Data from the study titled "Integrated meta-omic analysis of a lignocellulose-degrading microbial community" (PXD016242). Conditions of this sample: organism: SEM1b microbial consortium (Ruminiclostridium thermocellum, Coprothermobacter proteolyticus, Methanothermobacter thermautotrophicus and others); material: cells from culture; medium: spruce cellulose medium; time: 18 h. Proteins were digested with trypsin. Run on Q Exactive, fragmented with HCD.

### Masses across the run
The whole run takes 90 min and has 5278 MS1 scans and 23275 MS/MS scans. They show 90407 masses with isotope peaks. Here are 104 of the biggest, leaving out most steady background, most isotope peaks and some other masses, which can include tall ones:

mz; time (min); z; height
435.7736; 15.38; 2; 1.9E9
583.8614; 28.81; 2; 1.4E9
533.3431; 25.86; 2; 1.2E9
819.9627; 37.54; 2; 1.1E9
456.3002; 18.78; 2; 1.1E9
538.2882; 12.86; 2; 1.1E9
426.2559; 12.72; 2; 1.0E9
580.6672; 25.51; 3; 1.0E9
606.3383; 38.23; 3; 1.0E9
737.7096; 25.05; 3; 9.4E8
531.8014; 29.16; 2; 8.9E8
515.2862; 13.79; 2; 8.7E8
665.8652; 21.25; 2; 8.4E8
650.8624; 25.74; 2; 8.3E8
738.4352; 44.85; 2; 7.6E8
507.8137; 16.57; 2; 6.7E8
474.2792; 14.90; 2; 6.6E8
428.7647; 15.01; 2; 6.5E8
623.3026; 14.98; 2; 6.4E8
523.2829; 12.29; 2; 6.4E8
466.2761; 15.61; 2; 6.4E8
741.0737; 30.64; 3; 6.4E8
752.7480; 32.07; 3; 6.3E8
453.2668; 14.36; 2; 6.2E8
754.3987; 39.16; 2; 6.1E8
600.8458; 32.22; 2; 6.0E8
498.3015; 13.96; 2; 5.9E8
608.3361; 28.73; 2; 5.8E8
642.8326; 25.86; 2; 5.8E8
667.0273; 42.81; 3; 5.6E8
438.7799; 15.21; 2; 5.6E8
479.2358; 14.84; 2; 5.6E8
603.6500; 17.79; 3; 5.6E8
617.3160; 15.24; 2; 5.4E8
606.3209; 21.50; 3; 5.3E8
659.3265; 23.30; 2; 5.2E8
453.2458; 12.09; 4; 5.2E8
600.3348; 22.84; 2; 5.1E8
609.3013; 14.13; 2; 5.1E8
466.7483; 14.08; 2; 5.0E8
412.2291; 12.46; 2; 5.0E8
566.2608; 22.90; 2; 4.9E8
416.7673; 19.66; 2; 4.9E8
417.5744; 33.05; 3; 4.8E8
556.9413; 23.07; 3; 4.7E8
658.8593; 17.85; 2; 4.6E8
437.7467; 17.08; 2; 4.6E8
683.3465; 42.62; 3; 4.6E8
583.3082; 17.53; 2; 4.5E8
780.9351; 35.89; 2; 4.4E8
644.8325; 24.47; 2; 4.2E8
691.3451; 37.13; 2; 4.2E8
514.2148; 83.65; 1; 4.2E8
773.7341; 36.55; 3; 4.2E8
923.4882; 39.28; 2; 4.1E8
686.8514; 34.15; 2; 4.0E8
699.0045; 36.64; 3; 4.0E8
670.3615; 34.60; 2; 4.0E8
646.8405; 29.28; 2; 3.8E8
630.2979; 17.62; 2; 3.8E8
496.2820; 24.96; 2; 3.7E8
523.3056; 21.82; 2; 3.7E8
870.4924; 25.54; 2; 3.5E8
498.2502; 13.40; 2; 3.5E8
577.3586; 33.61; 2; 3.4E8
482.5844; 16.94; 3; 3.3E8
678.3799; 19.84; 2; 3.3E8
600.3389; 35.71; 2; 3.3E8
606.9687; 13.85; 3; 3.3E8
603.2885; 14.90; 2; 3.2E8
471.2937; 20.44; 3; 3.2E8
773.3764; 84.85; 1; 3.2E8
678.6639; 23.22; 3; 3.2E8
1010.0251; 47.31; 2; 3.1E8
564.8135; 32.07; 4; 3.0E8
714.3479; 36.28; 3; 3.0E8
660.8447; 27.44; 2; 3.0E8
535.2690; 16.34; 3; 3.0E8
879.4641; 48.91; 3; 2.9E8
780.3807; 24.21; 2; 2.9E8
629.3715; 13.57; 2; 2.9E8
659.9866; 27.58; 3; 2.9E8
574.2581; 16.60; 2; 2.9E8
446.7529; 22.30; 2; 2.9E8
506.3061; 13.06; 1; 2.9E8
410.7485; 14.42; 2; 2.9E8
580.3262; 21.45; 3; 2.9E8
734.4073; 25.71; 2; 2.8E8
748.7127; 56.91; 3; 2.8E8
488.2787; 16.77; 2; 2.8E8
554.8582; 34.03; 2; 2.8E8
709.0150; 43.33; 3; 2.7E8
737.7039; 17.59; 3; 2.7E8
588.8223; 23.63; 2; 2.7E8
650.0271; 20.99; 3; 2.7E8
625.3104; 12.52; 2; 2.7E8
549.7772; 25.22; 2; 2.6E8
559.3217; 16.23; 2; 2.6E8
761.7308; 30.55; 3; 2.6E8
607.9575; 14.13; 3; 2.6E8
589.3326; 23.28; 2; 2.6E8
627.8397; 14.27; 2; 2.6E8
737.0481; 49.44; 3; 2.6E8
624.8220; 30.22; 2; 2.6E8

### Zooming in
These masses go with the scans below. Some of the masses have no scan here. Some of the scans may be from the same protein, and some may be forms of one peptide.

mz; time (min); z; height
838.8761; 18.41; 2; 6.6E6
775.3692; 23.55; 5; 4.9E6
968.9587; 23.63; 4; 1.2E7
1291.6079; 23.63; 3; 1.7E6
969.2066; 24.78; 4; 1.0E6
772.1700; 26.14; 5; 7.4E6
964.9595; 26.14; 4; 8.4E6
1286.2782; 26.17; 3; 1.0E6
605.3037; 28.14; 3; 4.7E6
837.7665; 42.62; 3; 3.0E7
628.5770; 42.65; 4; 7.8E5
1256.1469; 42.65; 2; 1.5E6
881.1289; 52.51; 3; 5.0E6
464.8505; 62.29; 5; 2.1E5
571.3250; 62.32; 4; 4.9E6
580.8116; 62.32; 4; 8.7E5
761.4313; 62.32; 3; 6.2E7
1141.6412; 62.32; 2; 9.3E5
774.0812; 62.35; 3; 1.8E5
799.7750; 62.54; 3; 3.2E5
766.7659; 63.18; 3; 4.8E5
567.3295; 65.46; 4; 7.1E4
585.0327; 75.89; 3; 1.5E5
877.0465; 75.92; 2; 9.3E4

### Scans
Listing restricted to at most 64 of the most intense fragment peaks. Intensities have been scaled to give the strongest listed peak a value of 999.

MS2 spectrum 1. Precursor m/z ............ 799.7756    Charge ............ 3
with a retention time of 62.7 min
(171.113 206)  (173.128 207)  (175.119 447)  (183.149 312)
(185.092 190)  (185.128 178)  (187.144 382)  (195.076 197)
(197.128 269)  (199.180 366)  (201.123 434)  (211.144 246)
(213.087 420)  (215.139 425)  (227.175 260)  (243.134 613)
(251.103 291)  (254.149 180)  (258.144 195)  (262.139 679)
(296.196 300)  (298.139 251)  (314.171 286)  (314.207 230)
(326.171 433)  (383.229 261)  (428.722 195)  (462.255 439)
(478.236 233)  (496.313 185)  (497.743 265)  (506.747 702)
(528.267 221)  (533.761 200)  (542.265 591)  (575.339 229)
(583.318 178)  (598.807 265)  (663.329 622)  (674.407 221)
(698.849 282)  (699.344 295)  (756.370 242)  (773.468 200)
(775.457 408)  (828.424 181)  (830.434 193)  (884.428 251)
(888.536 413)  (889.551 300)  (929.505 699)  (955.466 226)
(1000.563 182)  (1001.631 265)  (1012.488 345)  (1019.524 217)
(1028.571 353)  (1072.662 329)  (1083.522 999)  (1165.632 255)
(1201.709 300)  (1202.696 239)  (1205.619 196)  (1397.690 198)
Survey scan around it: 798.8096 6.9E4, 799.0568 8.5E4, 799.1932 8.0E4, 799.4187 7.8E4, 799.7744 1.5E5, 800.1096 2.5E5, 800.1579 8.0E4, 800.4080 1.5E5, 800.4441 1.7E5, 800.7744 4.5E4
Peptide call: SM(ox)TGHLLGAAGAIEAIITVLSIKD (confidence 0.90) / SMTGH(ox)LLGAAGAIEAIITVLSIKD (confidence 0.05)
The peaks do not settle the modification site.
Protein: 3-oxoacyl-[acyl-carrier-protein] synthase 2 (Cthe_0932, A3DDY7, Acetivibrio thermocellus)
Assignments, taking the likeliest candidate: {"internal LG": 171.113, "internal TV-CO": 173.128, "internal AI": 185.128, "internal IT-CO": 187.144, "internal IT-H2O": 197.128, "internal LL-CO": 199.180, "internal TV": 201.123, "internal IT": 215.139, "internal LL": 227.175, "internal IE": 243.134, "y2": 262.139, "internal ITV-H2O": 296.196, "internal AIE": 314.171, "internal ITV": 314.207, "y4": 462.255, "b10²⁺": 478.236, "b11-H2O²⁺": 497.743, "b11²⁺": 506.747, "b12²⁺": 542.265, "y5": 575.339, "b13²⁺": 598.807, "b14²⁺": 663.329, "y6": 674.407, "b15²⁺": 698.849, "b15²⁺+i": 699.344, "b7": 756.370, "y7": 775.457, "b9": 884.428, "y8": 888.536, "b10": 955.466, "y9": 1001.631, "b11": 1012.488, "b12-CH4SO": 1019.524, "y10": 1072.662, "b12": 1083.522, "y11": 1201.709}

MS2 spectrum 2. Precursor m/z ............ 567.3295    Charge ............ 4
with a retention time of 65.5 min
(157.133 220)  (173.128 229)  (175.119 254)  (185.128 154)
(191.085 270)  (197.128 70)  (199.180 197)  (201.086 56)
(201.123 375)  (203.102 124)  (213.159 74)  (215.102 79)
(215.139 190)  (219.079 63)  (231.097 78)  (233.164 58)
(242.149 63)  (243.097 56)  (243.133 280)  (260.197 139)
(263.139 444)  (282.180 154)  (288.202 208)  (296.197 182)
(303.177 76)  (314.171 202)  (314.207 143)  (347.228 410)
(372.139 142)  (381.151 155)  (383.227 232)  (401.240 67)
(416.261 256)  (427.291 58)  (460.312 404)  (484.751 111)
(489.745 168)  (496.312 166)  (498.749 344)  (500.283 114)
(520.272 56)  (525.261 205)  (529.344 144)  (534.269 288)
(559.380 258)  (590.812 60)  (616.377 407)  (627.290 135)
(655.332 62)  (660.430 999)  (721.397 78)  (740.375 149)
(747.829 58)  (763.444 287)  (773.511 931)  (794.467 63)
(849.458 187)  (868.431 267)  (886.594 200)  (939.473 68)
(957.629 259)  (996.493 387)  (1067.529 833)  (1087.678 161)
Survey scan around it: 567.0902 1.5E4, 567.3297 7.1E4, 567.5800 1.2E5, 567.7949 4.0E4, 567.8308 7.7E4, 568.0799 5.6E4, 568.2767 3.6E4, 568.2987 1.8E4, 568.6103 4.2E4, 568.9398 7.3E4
Peptide call: SMTGHLLGAAGAIEAIITVLSIK (confidence 0.99)
Protein: 3-oxoacyl-[acyl-carrier-protein] synthase 2 (Cthe_0932, A3DDY7, Acetivibrio thermocellus)
Assignments: {"internal AI-CO": 157.133, "internal TV-CO": 173.128, "internal AI": 185.128, "a2": 191.085, "internal IT-H2O": 197.128, "internal EA": 201.086, "internal TV": 201.123, "internal VL": 213.159, "internal IT": 215.139, "b2": 219.079, "internal LGA": 242.149, "internal IE": 243.133, "y2": 260.197, "internal ITV-H2O": 296.197, "internal AIE": 314.171, "internal ITV": 314.207, "y3": 347.228, "internal TVLS": 401.240, "internal IITV": 427.291, "y4": 460.312, "b11-H2O²⁺": 489.745, "b11²⁺": 498.749, "b12-H2O²⁺": 525.261, "b12²⁺": 534.269, "y5": 559.380, "b13²⁺": 590.812, "b6": 627.290, "b14²⁺": 655.332, "y6": 660.430, "b7": 740.375, "y7": 773.511, "b9": 868.431, "y8": 886.594, "b10": 939.473, "y9": 957.629, "b11": 996.493, "b12": 1067.529}

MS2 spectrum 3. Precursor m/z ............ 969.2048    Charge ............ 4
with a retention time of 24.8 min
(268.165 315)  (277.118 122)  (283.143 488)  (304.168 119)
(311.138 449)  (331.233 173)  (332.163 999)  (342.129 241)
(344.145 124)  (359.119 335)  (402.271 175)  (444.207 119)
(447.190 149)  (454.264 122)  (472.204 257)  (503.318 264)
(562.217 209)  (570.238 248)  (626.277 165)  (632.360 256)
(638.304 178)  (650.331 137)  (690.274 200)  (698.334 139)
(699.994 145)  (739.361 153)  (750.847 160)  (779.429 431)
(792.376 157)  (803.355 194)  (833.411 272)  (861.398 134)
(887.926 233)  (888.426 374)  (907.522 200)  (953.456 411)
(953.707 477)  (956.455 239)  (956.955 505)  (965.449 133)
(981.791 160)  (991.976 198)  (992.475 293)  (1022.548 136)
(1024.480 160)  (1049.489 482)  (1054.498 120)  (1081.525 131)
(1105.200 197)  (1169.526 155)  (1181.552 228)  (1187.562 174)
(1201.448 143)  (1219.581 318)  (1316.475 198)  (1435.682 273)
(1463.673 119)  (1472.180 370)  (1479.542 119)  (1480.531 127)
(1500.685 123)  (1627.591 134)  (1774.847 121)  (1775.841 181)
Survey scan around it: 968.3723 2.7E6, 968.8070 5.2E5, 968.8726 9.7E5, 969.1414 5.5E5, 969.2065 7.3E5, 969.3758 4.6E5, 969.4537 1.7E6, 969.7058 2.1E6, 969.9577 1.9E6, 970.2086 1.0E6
Peptide call: M(ox)AIDDAGIKPEDIDYIN(deam)AHGTSTEYNDKFETAAIK (confidence 0.95)
Protein: 3-oxoacyl-[acyl-carrier-protein] synthase 2 (Cthe_0932, A3DDY7, Acetivibrio thermocellus)
Assignments: {"b3-CH4SO": 268.165, "internal FE": 277.118, "a3": 304.168, "y3": 331.233, "b3": 332.163, "internal PED": 342.129, "internal IDD": 344.145, "internal DDAG": 359.119, "y4": 402.271, "b4": 447.190, "y8²⁺": 454.264, "y5": 503.318, "b5": 562.217, "internal PEDID": 570.238, "b7-CH4SO": 626.277, "y6": 632.360, "y11²⁺": 650.331, "b7": 690.274, "y19³⁺": 699.994, "b8-CH4SO": 739.361, "b14²⁺": 750.847, "y7": 779.429, "b8": 803.355, "y16²⁺": 887.926, "y16²⁺+i": 888.426, "y8": 907.522, "y17²⁺": 956.455, "y17²⁺+i": 956.955, "y26³⁺": 981.791, "y18²⁺": 991.976, "y18²⁺+i": 992.475, "y9": 1022.548, "y27³⁺": 1024.480, "y19²⁺": 1049.489, "y32³⁺": 1181.552, "y21²⁺": 1187.562, "y26-NH3²⁺": 1463.673, "y26²⁺": 1472.180, "b14": 1500.685, "y16": 1774.847, "y16+i": 1775.841}

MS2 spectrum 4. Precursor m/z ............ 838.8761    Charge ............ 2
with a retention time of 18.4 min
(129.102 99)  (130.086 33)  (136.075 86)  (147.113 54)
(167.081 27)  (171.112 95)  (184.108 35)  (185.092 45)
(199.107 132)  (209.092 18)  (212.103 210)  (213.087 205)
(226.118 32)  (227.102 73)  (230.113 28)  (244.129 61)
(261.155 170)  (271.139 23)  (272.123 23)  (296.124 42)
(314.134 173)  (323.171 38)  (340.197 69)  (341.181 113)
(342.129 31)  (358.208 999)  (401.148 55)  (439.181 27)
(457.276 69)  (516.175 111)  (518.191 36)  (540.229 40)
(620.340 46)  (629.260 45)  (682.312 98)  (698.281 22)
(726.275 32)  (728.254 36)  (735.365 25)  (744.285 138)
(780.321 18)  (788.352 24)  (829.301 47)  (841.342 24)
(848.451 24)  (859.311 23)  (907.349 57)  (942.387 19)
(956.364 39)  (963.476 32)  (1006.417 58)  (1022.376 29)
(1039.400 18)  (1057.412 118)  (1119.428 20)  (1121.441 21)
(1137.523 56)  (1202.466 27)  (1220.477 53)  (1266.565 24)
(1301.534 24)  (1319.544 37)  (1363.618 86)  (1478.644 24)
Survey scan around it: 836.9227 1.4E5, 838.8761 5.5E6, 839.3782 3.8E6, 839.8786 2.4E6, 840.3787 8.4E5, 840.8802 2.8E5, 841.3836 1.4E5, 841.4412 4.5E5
Peptide call: TPDPEC(pam)DLDYVPNK (confidence 0.90)
Protein: 3-oxoacyl-[acyl-carrier-protein] synthase 2 (Cthe_0932, A3DDY7, Acetivibrio thermocellus)
Assignments: {"y1-H2O": 129.102, "y1-NH3": 130.086, "Imm-Y": 136.075, "y1": 147.113, "a2": 171.112, "internal PN-CO": 184.108, "internal PD-CO": 185.092, "b2": 199.107, "internal PE-H2O": 209.092, "internal PN": 212.103, "internal PD": 213.087, "internal PE": 227.102, "y2-NH3": 244.129, "y2": 261.155, "b3-H2O": 296.124, "b3": 314.134, "y3-H2O": 340.197, "y3-NH3": 341.181, "internal DPE": 342.129, "y3": 358.208, "internal PEC(pam)": 401.148, "internal PDPE": 439.181, "y4": 457.276, "internal DPEC(pam)": 516.175, "internal C(pam)DLD": 518.191, "b5": 540.229, "y5": 620.340, "internal PEC(pam)DL": 629.260, "y11²⁺": 682.312, "internal PDPEC(pam)D": 728.254, "y6": 735.365, "internal PEC(pam)DLD": 744.285, "y13²⁺": 788.352, "b7": 829.301, "y7": 848.451, "b8": 942.387, "y8": 963.476, "b9-H2O": 1039.400, "b9": 1057.412, "y9": 1137.523, "b10-H2O": 1202.466, "b10": 1220.477, "y10": 1266.565, "b11-H2O": 1301.534, "b11": 1319.544, "y11": 1363.618, "y12": 1478.644}

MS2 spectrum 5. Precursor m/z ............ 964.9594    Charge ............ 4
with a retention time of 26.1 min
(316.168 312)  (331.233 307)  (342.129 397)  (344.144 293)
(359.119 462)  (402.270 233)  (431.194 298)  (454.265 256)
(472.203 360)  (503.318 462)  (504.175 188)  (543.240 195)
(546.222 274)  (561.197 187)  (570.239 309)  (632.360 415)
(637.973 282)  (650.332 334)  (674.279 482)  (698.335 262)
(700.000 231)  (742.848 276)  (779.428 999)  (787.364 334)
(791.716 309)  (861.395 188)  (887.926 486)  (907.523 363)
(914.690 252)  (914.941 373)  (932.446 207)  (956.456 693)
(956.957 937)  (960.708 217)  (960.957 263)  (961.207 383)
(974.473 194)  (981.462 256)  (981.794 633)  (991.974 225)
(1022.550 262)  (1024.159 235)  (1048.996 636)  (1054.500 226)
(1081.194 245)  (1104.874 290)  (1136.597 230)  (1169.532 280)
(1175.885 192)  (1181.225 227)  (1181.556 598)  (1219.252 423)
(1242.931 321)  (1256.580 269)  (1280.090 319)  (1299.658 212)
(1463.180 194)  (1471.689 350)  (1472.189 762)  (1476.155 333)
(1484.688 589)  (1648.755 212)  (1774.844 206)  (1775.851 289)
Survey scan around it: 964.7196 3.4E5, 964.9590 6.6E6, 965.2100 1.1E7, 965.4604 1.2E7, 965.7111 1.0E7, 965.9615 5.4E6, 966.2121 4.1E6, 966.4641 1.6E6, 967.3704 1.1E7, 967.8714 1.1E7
Against scan 3, the neutral mass is about 16.98 Da lighter. Shared peaks include that scan's y8, y8²⁺, y9, y11²⁺, y16, y16²⁺, y17²⁺ and y18²⁺.
Peptide call: MAIDDAGIKPEDIDYINAHGTSTEYNDKFETAAIK (confidence 0.99)
Protein: 3-oxoacyl-[acyl-carrier-protein] synthase 2 (Cthe_0932, A3DDY7, Acetivibrio thermocellus)
Assignments: {"b3": 316.168, "y3": 331.233, "internal PED": 342.129, "internal IDD": 344.144, "internal DDAG": 359.119, "y4": 402.270, "b4": 431.194, "y8²⁺": 454.265, "y5": 503.318, "b5": 546.222, "internal PEDID": 570.239, "y6": 632.360, "y17³⁺": 637.973, "y11²⁺": 650.332, "b7": 674.279, "b14²⁺": 742.848, "y7": 779.428, "b8": 787.364, "y21³⁺": 791.716, "y16²⁺": 887.926, "y8": 907.523, "y17²⁺": 956.456, "y17²⁺+i": 956.957, "prec-NH3⁴⁺": 960.708, "prec-NH3⁴⁺+i": 960.957, "prec-NH3⁴⁺+2i": 961.207, "y26³⁺": 981.462, "y26³⁺+i": 981.794, "y18²⁺": 991.974, "y9": 1022.550, "y27³⁺": 1024.159, "y19²⁺": 1048.996, "y10": 1136.597, "y32³⁺": 1181.225, "y32³⁺+i": 1181.556, "b12": 1256.580, "y11": 1299.658, "y26-NH3²⁺": 1463.180, "y26²⁺": 1471.689, "y26²⁺+i": 1472.189, "b14": 1484.688, "y16": 1774.844, "y16+i": 1775.851}

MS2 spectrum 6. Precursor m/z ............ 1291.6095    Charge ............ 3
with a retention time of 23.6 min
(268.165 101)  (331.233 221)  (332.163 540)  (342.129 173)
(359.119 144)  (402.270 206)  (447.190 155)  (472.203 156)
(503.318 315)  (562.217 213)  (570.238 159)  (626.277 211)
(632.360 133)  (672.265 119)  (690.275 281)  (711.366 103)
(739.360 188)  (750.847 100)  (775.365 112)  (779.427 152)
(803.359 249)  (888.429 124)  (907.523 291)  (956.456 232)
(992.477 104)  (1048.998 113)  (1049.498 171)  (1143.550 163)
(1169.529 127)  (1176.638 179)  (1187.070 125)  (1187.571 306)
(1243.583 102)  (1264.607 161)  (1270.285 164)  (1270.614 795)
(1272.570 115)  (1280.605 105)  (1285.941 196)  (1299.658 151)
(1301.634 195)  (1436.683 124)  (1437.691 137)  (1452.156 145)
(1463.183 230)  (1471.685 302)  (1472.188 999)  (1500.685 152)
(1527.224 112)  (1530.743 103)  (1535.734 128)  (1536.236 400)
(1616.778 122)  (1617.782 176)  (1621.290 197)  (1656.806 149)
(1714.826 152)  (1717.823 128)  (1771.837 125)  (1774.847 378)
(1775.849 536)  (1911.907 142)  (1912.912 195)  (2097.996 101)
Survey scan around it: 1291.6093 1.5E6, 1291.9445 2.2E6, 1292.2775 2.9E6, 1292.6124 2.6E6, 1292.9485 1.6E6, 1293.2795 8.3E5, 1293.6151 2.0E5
Compared with scan 3, this peptide measures about 0.98 Da lighter. The peaks in common include scan 3's y3, y4, y5, y6, y7, y8, y16 and y17²⁺. Shifted by that mass, divided by the ion's charge: scan 3's y19²⁺ to 1048.998, y21²⁺ to 1187.070, y26²⁺ to 1471.685.
Peptide call: M(ox)AIDDAGIKPEDIDYINAHGTSTEYNDKFETAAIK (confidence 0.99)
Protein: 3-oxoacyl-[acyl-carrier-protein] synthase 2 (Cthe_0932, A3DDY7, Acetivibrio thermocellus)
Assignments: {"b3-CH4SO": 268.165, "y3": 331.233, "b3": 332.163, "internal PED": 342.129, "internal DDAG": 359.119, "y4": 402.270, "b4": 447.190, "y5": 503.318, "b5": 562.217, "internal PEDID": 570.238, "b7-CH4SO": 626.277, "y6": 632.360, "b7-H2O": 672.265, "b7": 690.275, "b8-CH4SO": 739.360, "b14²⁺": 750.847, "a8": 775.365, "y7": 779.427, "b8": 803.359, "y8": 907.523, "y17²⁺": 956.456, "y19²⁺": 1048.998, "y19²⁺+i": 1049.498, "y21²⁺": 1187.070, "y21²⁺+i": 1187.571, "b12": 1272.570, "prec-NH3³⁺": 1285.941, "y11": 1299.658, "b14-CH4SO": 1436.683, "b14-CH4SO+i": 1437.691, "y26-NH3²⁺": 1463.183, "y26²⁺": 1471.685, "y26²⁺+i": 1472.188, "b14": 1500.685, "y27-NH3²⁺": 1527.224, "y27²⁺": 1535.734, "y27²⁺+i": 1536.236, "y14": 1616.778, "y14+i": 1617.782, "y15": 1717.823, "y16": 1774.847, "y16+i": 1775.849, "y17": 1911.907, "y17+i": 1912.912}

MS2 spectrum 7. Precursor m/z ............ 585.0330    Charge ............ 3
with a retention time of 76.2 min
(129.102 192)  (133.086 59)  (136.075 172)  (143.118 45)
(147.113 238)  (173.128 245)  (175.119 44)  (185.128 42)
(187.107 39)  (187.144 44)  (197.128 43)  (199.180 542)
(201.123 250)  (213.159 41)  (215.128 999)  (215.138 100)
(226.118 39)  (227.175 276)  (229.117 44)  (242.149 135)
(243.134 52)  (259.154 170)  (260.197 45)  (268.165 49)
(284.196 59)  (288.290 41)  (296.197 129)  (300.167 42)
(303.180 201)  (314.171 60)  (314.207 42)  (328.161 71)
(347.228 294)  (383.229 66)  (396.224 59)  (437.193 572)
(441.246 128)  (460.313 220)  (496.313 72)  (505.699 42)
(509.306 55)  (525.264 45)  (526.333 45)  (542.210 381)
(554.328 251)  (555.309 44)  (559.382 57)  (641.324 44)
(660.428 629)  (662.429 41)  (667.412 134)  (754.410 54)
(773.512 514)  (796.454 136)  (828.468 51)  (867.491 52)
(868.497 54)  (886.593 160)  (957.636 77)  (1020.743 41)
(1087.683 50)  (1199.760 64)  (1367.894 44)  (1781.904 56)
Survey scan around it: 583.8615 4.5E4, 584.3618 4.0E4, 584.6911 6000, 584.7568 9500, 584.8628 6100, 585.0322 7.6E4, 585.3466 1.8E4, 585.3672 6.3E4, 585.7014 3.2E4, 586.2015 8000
Compared with scan 2, the neutral mass is about 513.21 Da lighter. Shared peaks include scan 2's y2, y3, y4, y5, y6, y7, y8 and y9. Moved by the same mass: scan 2's b12 to 554.328 (b7 here).
Peptide call: LLGAAGAIEAIITVLSIK (confidence 0.99)
Protein: 3-oxoacyl-[acyl-carrier-protein] synthase 2 (Cthe_0932, A3DDY7, Acetivibrio thermocellus)
Assignments: {"y1-H2O": 129.102, "y1": 147.113, "internal TV-CO": 173.128, "internal AI": 185.128, "internal IT-CO": 187.144, "internal IT-H2O": 197.128, "a2": 199.180, "internal TV": 201.123, "internal VL": 213.159, "internal IT": 215.138, "b2": 227.175, "internal LGA": 242.149, "internal IE": 243.134, "y2": 260.197, "b3": 284.196, "internal ITV-H2O": 296.197, "internal AIE": 314.171, "internal ITV": 314.207, "y3": 347.228, "y4": 460.313, "a7": 526.333, "b7": 554.328, "y5": 559.382, "y6": 660.428, "b8": 667.412, "y7": 773.512, "b9": 796.454, "b10": 867.491, "b10+i": 868.497, "y8": 886.593, "y9": 957.636, "y11": 1199.760}

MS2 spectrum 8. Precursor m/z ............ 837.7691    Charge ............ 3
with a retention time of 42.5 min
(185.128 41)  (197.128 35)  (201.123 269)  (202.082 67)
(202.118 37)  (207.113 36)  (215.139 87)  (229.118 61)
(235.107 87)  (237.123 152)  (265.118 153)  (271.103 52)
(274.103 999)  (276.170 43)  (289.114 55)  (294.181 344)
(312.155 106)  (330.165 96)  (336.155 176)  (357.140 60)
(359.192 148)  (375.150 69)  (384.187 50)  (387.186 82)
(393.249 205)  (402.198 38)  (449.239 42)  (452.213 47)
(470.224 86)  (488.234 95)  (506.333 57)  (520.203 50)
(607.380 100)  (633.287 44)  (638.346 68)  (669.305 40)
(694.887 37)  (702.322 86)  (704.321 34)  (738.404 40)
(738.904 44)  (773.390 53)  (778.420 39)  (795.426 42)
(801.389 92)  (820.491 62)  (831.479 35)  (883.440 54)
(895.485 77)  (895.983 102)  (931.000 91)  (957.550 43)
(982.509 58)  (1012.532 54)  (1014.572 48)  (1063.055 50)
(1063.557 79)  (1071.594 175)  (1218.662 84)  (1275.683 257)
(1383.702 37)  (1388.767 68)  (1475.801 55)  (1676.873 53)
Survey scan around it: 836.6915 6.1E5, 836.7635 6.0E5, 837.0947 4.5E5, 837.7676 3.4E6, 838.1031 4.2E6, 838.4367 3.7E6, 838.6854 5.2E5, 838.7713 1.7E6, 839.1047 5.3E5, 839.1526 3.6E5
Peptide call: SADITYALSNSLGFGGHNVTIVFK (confidence 0.99)
Protein: 3-oxoacyl-[acyl-carrier-protein] synthase 2 (Cthe_0932, A3DDY7, Acetivibrio thermocellus)
Assignments: {"internal AL": 185.128, "y3²⁺": 197.128, "internal LS": 201.123, "internal SN": 202.082, "internal YA-CO": 207.113, "internal IT": 215.139, "internal DI": 229.118, "internal YA": 235.107, "internal TY-CO": 237.123, "internal TY": 265.118, "internal SNS-H2O": 271.103, "b3": 274.103, "y2-H2O": 276.170, "internal SNS": 289.114, "y2": 294.181, "internal DIT-H2O": 312.155, "internal DIT": 330.165, "internal TYA": 336.155, "a4": 359.192, "b4": 387.186, "y3": 393.249, "internal LSNS": 402.198, "internal ITYA": 449.239, "b5-H2O": 470.224, "b5": 488.234, "y4": 506.333, "y5": 607.380, "b6-H2O": 633.287, "y12²⁺": 638.346, "y13²⁺": 694.887, "b7-H2O": 704.321, "y14²⁺": 738.404, "y14²⁺+i": 738.904, "y15²⁺": 795.426, "y7": 820.491, "y17²⁺": 895.485, "y17²⁺+i": 895.983, "y18²⁺": 931.000, "y8": 957.550, "y19²⁺": 1012.532, "y9": 1014.572, "y20²⁺": 1063.055, "y20²⁺+i": 1063.557, "y10": 1071.594, "y11": 1218.662, "y12": 1275.683, "y13": 1388.767, "y14": 1475.801, "y16": 1676.873}

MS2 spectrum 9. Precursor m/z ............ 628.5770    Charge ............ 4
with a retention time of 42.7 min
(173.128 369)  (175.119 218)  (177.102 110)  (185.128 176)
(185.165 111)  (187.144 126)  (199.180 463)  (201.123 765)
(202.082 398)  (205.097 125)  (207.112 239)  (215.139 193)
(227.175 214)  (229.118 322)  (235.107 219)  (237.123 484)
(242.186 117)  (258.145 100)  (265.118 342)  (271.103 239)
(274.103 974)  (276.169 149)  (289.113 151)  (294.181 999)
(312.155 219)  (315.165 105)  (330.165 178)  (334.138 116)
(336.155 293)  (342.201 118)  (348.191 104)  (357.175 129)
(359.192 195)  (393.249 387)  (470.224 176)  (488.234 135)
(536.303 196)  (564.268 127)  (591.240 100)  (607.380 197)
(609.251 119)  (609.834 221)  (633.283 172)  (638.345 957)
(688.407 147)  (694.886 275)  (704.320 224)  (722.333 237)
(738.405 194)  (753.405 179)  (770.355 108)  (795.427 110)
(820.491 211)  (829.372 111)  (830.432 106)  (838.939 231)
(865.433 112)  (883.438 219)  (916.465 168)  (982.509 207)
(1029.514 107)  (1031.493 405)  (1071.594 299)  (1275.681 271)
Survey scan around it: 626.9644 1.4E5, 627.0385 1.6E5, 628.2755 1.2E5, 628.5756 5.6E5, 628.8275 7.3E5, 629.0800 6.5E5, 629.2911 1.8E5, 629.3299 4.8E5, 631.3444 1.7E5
Same neutral mass as scan 8, at another charge and at about the same time. Recurring here: scan 8's y5, y7, y10, y12, y12²⁺, y13²⁺, y14²⁺ and y15²⁺.
Peptide call: SADITYALSNSLGFGGHNVTIVFK (confidence 0.99)
Protein: 3-oxoacyl-[acyl-carrier-protein] synthase 2 (Cthe_0932, A3DDY7, Acetivibrio thermocellus)
Assignments: {"internal LS-CO": 173.128, "internal GF-CO": 177.102, "internal AL": 185.128, "internal IT-CO": 187.144, "internal LS": 201.123, "internal SN": 202.082, "internal GF": 205.097, "internal YA-CO": 207.112, "internal IT": 215.139, "internal DI": 229.118, "internal YA": 235.107, "internal TY-CO": 237.123, "internal SLG": 258.145, "internal TY": 265.118, "internal SNS-H2O": 271.103, "b3": 274.103, "y2-H2O": 276.169, "internal SNS": 289.113, "y2": 294.181, "internal DIT-H2O": 312.155, "internal LSN": 315.165, "internal DIT": 330.165, "internal TYA": 336.155, "internal YAL": 348.191, "y3": 393.249, "b5-H2O": 470.224, "b5": 488.234, "y10²⁺": 536.303, "y5": 607.380, "y11²⁺": 609.834, "b6-H2O": 633.283, "y12²⁺": 638.345, "y13²⁺": 694.886, "b7-H2O": 704.320, "b7": 722.333, "y14²⁺": 738.405, "y15²⁺": 795.427, "y7": 820.491, "y16-NH3²⁺": 830.432, "y16²⁺": 838.939, "y10": 1071.594, "y12": 1275.681}
Probably mixed in: LLDYGFLNFR (2+, m/z 629.34): y1 175.119, b2 227.175, b3 342.201, y6 753.405, y7 916.465, y8 1031.493

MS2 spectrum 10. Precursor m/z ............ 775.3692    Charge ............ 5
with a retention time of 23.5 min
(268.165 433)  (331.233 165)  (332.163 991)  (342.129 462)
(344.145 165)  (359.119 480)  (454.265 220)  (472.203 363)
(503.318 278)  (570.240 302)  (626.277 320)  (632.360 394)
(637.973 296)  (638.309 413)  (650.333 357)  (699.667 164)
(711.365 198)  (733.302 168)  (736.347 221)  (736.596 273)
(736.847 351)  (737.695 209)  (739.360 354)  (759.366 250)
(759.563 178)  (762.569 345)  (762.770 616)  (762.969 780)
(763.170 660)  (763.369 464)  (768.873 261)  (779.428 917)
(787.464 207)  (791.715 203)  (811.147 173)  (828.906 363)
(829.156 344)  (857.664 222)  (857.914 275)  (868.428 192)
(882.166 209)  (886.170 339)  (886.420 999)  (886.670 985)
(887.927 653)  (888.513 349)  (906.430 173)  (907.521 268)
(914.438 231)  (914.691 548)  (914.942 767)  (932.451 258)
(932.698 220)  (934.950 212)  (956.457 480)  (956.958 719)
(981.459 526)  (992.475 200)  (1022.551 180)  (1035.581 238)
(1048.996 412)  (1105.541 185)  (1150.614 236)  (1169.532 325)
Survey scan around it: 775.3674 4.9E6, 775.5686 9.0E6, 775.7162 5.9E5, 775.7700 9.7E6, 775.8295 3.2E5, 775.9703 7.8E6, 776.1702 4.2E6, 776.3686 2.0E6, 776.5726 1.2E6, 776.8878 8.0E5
Same neutral mass as scan 6, in a different charge state and at about the same time. Recurring here: that scan's b3, y3, y5, y6, y7, y8, y17²⁺ and y19²⁺.
Peptide call: M(ox)AIDDAGIKPEDIDYINAHGTSTEYNDKFETAAIK (confidence 0.90)
Protein: 3-oxoacyl-[acyl-carrier-protein] synthase 2 (Cthe_0932, A3DDY7, Acetivibrio thermocellus)
Assignments: {"b3-CH4SO": 268.165, "y3": 331.233, "b3": 332.163, "internal PED": 342.129, "internal IDD": 344.145, "internal DDAG": 359.119, "y8²⁺": 454.265, "y5": 503.318, "internal PEDID": 570.240, "b7-CH4SO": 626.277, "y6": 632.360, "y17³⁺": 637.973, "y17³⁺+i": 638.309, "y11²⁺": 650.333, "y19³⁺": 699.667, "internal PEDIDY": 733.302, "b8-CH4SO": 739.360, "prec-CH4SO⁵⁺": 762.569, "prec-CH4SO⁵⁺+i": 762.770, "prec-CH4SO⁵⁺+2i": 762.969, "prec-CH4SO⁵⁺+3i": 763.170, "y7": 779.428, "y21³⁺": 791.715, "y16²⁺": 887.927, "y8": 907.521, "y17²⁺": 956.457, "y17²⁺+i": 956.958, "b18²⁺": 981.459, "y9": 1022.551, "y19²⁺": 1048.996, "y20²⁺": 1105.541}

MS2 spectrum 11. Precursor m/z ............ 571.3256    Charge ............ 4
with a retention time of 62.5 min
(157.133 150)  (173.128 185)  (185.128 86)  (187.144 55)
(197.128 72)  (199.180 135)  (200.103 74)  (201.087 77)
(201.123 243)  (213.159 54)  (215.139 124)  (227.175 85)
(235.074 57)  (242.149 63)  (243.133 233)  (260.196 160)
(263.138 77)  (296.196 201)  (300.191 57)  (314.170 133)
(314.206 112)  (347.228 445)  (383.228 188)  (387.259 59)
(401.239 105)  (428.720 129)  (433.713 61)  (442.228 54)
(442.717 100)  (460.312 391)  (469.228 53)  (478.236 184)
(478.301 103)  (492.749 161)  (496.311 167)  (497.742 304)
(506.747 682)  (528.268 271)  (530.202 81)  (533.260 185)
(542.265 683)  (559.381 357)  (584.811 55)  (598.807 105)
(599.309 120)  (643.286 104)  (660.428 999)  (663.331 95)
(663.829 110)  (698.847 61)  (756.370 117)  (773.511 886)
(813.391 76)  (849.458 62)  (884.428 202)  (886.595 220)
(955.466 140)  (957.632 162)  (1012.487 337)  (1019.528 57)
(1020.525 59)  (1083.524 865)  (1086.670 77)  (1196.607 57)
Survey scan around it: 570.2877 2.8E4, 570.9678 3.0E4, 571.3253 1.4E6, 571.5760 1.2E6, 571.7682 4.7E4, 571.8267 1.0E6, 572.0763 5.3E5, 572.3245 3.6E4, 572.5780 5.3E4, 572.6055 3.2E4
Relative to scan 2, this peptide measures about 15.98 Da heavier. Recurring here: scan 2's y2, y3, y4, y5, y6, y7, y8 and y9. Moved by the same mass: that scan's b6 to 643.286, b7 to 756.370, b9 to 884.428, b10 to 955.466, b11 to 1012.487.
Peptide call: SM(ox)TGHLLGAAGAIEAIITVLSIK (confidence 0.99)
Protein: 3-oxoacyl-[acyl-carrier-protein] synthase 2 (Cthe_0932, A3DDY7, Acetivibrio thermocellus)
Assignments: {"internal AI-CO": 157.133, "internal TV-CO": 173.128, "internal AI": 185.128, "internal IT-CO": 187.144, "internal IT-H2O": 197.128, "internal LL-CO": 199.180, "internal GAA": 200.103, "internal EA": 201.087, "internal TV": 201.123, "internal VL": 213.159, "internal IT": 215.139, "internal LL": 227.175, "b2": 235.074, "internal LGA": 242.149, "internal IE": 243.133, "y2": 260.196, "internal ITV-H2O": 296.196, "internal VLS": 300.191, "internal AIE": 314.170, "internal ITV": 314.206, "y3": 347.228, "y7²⁺": 387.259, "internal TVLS": 401.239, "b9-H2O²⁺": 433.713, "b9²⁺": 442.717, "y4": 460.312, "b10-H2O²⁺": 469.228, "b10²⁺": 478.236, "b11-H2O²⁺": 497.742, "b11²⁺": 506.747, "b5": 530.202, "b12-H2O²⁺": 533.260, "b12²⁺": 542.265, "y5": 559.381, "b13²⁺": 598.807, "b13²⁺+i": 599.309, "b6": 643.286, "y6": 660.428, "b14²⁺": 663.331, "b14²⁺+i": 663.829, "b15²⁺": 698.847, "b7": 756.370, "y7": 773.511, "b8": 813.391, "b9": 884.428, "y8": 886.595, "b10": 955.466, "y9": 957.632, "b11": 1012.487, "b12-CH4SO": 1019.528, "b12-CH4SO+i": 1020.525, "b12": 1083.524, "y10": 1086.670, "b13": 1196.607}

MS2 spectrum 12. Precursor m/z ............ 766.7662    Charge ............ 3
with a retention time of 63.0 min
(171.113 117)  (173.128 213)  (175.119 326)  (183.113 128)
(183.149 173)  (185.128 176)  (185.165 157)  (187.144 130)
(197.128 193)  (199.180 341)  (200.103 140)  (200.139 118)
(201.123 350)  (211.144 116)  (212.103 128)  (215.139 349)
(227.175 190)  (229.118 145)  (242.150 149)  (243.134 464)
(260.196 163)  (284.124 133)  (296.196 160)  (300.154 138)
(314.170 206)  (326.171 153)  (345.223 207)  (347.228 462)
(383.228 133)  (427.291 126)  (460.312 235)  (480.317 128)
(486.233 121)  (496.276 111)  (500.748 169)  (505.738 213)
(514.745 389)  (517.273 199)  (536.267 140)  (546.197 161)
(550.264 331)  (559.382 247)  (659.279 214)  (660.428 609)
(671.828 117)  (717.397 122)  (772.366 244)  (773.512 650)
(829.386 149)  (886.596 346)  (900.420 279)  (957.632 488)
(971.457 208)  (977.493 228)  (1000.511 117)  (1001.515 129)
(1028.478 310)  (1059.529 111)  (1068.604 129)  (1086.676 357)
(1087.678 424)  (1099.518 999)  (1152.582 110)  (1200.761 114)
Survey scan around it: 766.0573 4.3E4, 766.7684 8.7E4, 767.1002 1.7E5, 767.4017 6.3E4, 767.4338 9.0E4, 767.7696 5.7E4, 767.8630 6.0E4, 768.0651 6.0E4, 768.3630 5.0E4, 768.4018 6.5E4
Relative to scan 11, this peptide measures about 16.00 Da heavier. Recurring here: that scan's y3, y4, y5, y6, y7, y8, y9 and y10. Shifted by that mass: scan 11's b5 to 546.197, b6 to 659.279, b7 to 772.366, b8 to 829.386, b9 to 900.420.
Peptide call: SM(ox)TGH(ox)LLGAAGAIEAIITVLSIK (confidence 0.70)
Protein: 3-oxoacyl-[acyl-carrier-protein] synthase 2 (Cthe_0932, A3DDY7, Acetivibrio thermocellus), if the peptide is right
Assignments: {"internal LG": 171.113, "internal TV-CO": 173.128, "internal TV-H2O": 183.113, "internal AI": 185.128, "internal IT-CO": 187.144, "internal IT-H2O": 197.128, "internal LL-CO": 199.180, "internal GAA": 200.103, "internal TV": 201.123, "internal IT": 215.139, "internal LL": 227.175, "internal LGA": 242.150, "internal IE": 243.134, "y2": 260.196, "internal AIE": 314.170, "y3": 347.228, "internal IITV": 427.291, "y4": 460.312, "b10²⁺": 486.233, "b11-H2O²⁺": 505.738, "b11²⁺": 514.745, "b5": 546.197, "b12²⁺": 550.264, "y5": 559.382, "b6": 659.279, "y6": 660.428, "b7": 772.366, "y7": 773.512, "b8": 829.386, "y8": 886.596, "b9": 900.420, "y9": 957.632, "b10": 971.457, "b11": 1028.478, "y10": 1086.676, "y10+i": 1087.678, "b12": 1099.518}

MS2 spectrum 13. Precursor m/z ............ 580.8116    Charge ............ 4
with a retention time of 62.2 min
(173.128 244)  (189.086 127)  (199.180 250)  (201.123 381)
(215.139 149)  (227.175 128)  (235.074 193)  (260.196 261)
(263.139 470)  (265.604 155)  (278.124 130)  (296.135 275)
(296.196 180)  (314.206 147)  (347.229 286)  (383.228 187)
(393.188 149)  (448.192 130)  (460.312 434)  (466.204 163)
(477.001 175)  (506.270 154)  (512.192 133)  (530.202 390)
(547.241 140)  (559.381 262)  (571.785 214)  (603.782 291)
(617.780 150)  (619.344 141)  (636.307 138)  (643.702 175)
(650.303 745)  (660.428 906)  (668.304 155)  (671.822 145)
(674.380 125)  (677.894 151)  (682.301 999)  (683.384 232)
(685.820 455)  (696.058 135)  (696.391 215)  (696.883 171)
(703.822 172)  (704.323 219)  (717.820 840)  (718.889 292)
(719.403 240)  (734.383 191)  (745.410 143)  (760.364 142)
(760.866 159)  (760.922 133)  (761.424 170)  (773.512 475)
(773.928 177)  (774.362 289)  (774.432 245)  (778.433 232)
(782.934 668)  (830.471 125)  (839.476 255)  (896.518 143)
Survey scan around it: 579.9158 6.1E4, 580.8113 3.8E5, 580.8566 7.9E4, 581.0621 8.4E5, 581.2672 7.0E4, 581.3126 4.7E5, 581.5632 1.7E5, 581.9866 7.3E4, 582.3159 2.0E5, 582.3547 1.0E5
Compared with scan 11, this peptide measures about 37.94 Da heavier. Recurring here: scan 11's b2, b5, y2, y3, y4, y5, y6 and y7. Moved by the same mass, divided by the ion's charge: that scan's b14²⁺ to 682.301, b15²⁺ to 717.820.
Peptide call: SM(ox)TGHLLGAAGAIEAIITVLSIK, carrying a calcium ion in place of two protons (+37.947 Da) at an undetermined site (confidence 0.90)
Protein: 3-oxoacyl-[acyl-carrier-protein] synthase 2 (Cthe_0932, A3DDY7, Acetivibrio thermocellus)
Assignments: {"internal TV-CO": 173.128, "internal LL-CO": 199.180, "internal TV": 201.123, "internal IT": 215.139, "internal LL": 227.175, "b2": 235.074, "y2": 260.196, "b5²⁺": 265.604, "internal TGH-H2O": 278.124, "internal TGH": 296.135, "internal ITV-H2O": 296.196, "internal ITV": 314.206, "y3": 347.229, "y4": 460.312, "b5-CH4SO": 466.204, "b5-H2O": 512.192, "b5": 530.202, "y5": 559.381, "y6": 660.428, "y13-H2O²⁺": 674.380, "b14²⁺": 682.301, "y13²⁺": 683.384, "y21³⁺": 696.058, "y21³⁺+i": 696.391, "b15²⁺": 717.820, "y15-H2O²⁺": 745.410, "y7": 773.512, "y16-H2O²⁺": 773.928, "b16²⁺": 774.362, "y16-H2O²⁺+i": 774.432, "y16²⁺": 782.934, "y17-H2O²⁺": 830.471, "y17²⁺": 839.476}

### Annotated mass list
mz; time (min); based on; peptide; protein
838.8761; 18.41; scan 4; TPDPEC(pam)DLDYVPNK; 3-oxoacyl-[acyl-carrier-protein] synthase 2 (A3DDY7)
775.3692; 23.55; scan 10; M(ox)AIDDAGIKPEDIDYINAHGTSTEYNDKFETAAIK; 3-oxoacyl-[acyl-carrier-protein] synthase 2 (A3DDY7)
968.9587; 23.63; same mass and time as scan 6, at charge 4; M(ox)AIDDAGIKPEDIDYINAHGTSTEYNDKFETAAIK; 3-oxoacyl-[acyl-carrier-protein] synthase 2 (A3DDY7)
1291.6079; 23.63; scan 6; M(ox)AIDDAGIKPEDIDYINAHGTSTEYNDKFETAAIK; 3-oxoacyl-[acyl-carrier-protein] synthase 2 (A3DDY7)
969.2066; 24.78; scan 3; M(ox)AIDDAGIKPEDIDYIN(deam)AHGTSTEYNDKFETAAIK; 3-oxoacyl-[acyl-carrier-protein] synthase 2 (A3DDY7)
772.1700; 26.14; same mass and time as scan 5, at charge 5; MAIDDAGIKPEDIDYINAHGTSTEYNDKFETAAIK; 3-oxoacyl-[acyl-carrier-protein] synthase 2 (A3DDY7)
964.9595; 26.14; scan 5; MAIDDAGIKPEDIDYINAHGTSTEYNDKFETAAIK; 3-oxoacyl-[acyl-carrier-protein] synthase 2 (A3DDY7)
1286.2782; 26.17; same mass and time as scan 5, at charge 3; MAIDDAGIKPEDIDYINAHGTSTEYNDKFETAAIK; 3-oxoacyl-[acyl-carrier-protein] synthase 2 (A3DDY7)
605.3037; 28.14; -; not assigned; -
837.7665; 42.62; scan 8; SADITYALSNSLGFGGHNVTIVFK; 3-oxoacyl-[acyl-carrier-protein] synthase 2 (A3DDY7)
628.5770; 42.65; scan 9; SADITYALSNSLGFGGHNVTIVFK; 3-oxoacyl-[acyl-carrier-protein] synthase 2 (A3DDY7)
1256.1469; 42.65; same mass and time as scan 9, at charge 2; SADITYALSNSLGFGGHNVTIVFK; 3-oxoacyl-[acyl-carrier-protein] synthase 2 (A3DDY7)
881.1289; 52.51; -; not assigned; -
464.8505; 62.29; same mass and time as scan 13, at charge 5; SM(ox)TGHLLGAAGAIEAIITVLSIK and a calcium ion in place of two protons (+37.947 Da), position not fixed by the fragments; 3-oxoacyl-[acyl-carrier-protein] synthase 2 (A3DDY7)
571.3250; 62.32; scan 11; SM(ox)TGHLLGAAGAIEAIITVLSIK; 3-oxoacyl-[acyl-carrier-protein] synthase 2 (A3DDY7)
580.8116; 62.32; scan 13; SM(ox)TGHLLGAAGAIEAIITVLSIK, carrying a calcium ion in place of two protons (+37.947 Da) at an undetermined site; 3-oxoacyl-[acyl-carrier-protein] synthase 2 (A3DDY7)
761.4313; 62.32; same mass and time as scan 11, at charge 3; SM(ox)TGHLLGAAGAIEAIITVLSIK; 3-oxoacyl-[acyl-carrier-protein] synthase 2 (A3DDY7)
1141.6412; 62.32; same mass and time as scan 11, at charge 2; SM(ox)TGHLLGAAGAIEAIITVLSIK; 3-oxoacyl-[acyl-carrier-protein] synthase 2 (A3DDY7)
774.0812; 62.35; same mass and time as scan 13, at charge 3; SM(ox)TGHLLGAAGAIEAIITVLSIK, carrying a calcium ion in place of two protons (+37.947 Da) at an undetermined site; 3-oxoacyl-[acyl-carrier-protein] synthase 2 (A3DDY7)
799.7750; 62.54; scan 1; SM(ox)TGHLLGAAGAIEAIITVLSIKD (site uncertain); 3-oxoacyl-[acyl-carrier-protein] synthase 2 (A3DDY7)
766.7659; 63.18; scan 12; SM(ox)TGH(ox)LLGAAGAIEAIITVLSIK (uncertain); 3-oxoacyl-[acyl-carrier-protein] synthase 2 (A3DDY7), if the peptide is right
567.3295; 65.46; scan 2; SMTGHLLGAAGAIEAIITVLSIK; 3-oxoacyl-[acyl-carrier-protein] synthase 2 (A3DDY7)
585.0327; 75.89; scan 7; LLGAAGAIEAIITVLSIK; 3-oxoacyl-[acyl-carrier-protein] synthase 2 (A3DDY7)
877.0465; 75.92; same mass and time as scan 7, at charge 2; LLGAAGAIEAIITVLSIK; 3-oxoacyl-[acyl-carrier-protein] synthase 2 (A3DDY7)

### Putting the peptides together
- Scans 1, 2, 3, 4, 5, 6, 7, 8, 9, 10, 11 and 13: 6 peptides of 3-oxoacyl-[acyl-carrier-protein] synthase 2 (Cthe_0932, A3DDY7, Acetivibrio thermocellus). These scans cover residues 284-318, 335-358, 369-382 and 385-408 of its 411 residues. Scan 12 may belong here too.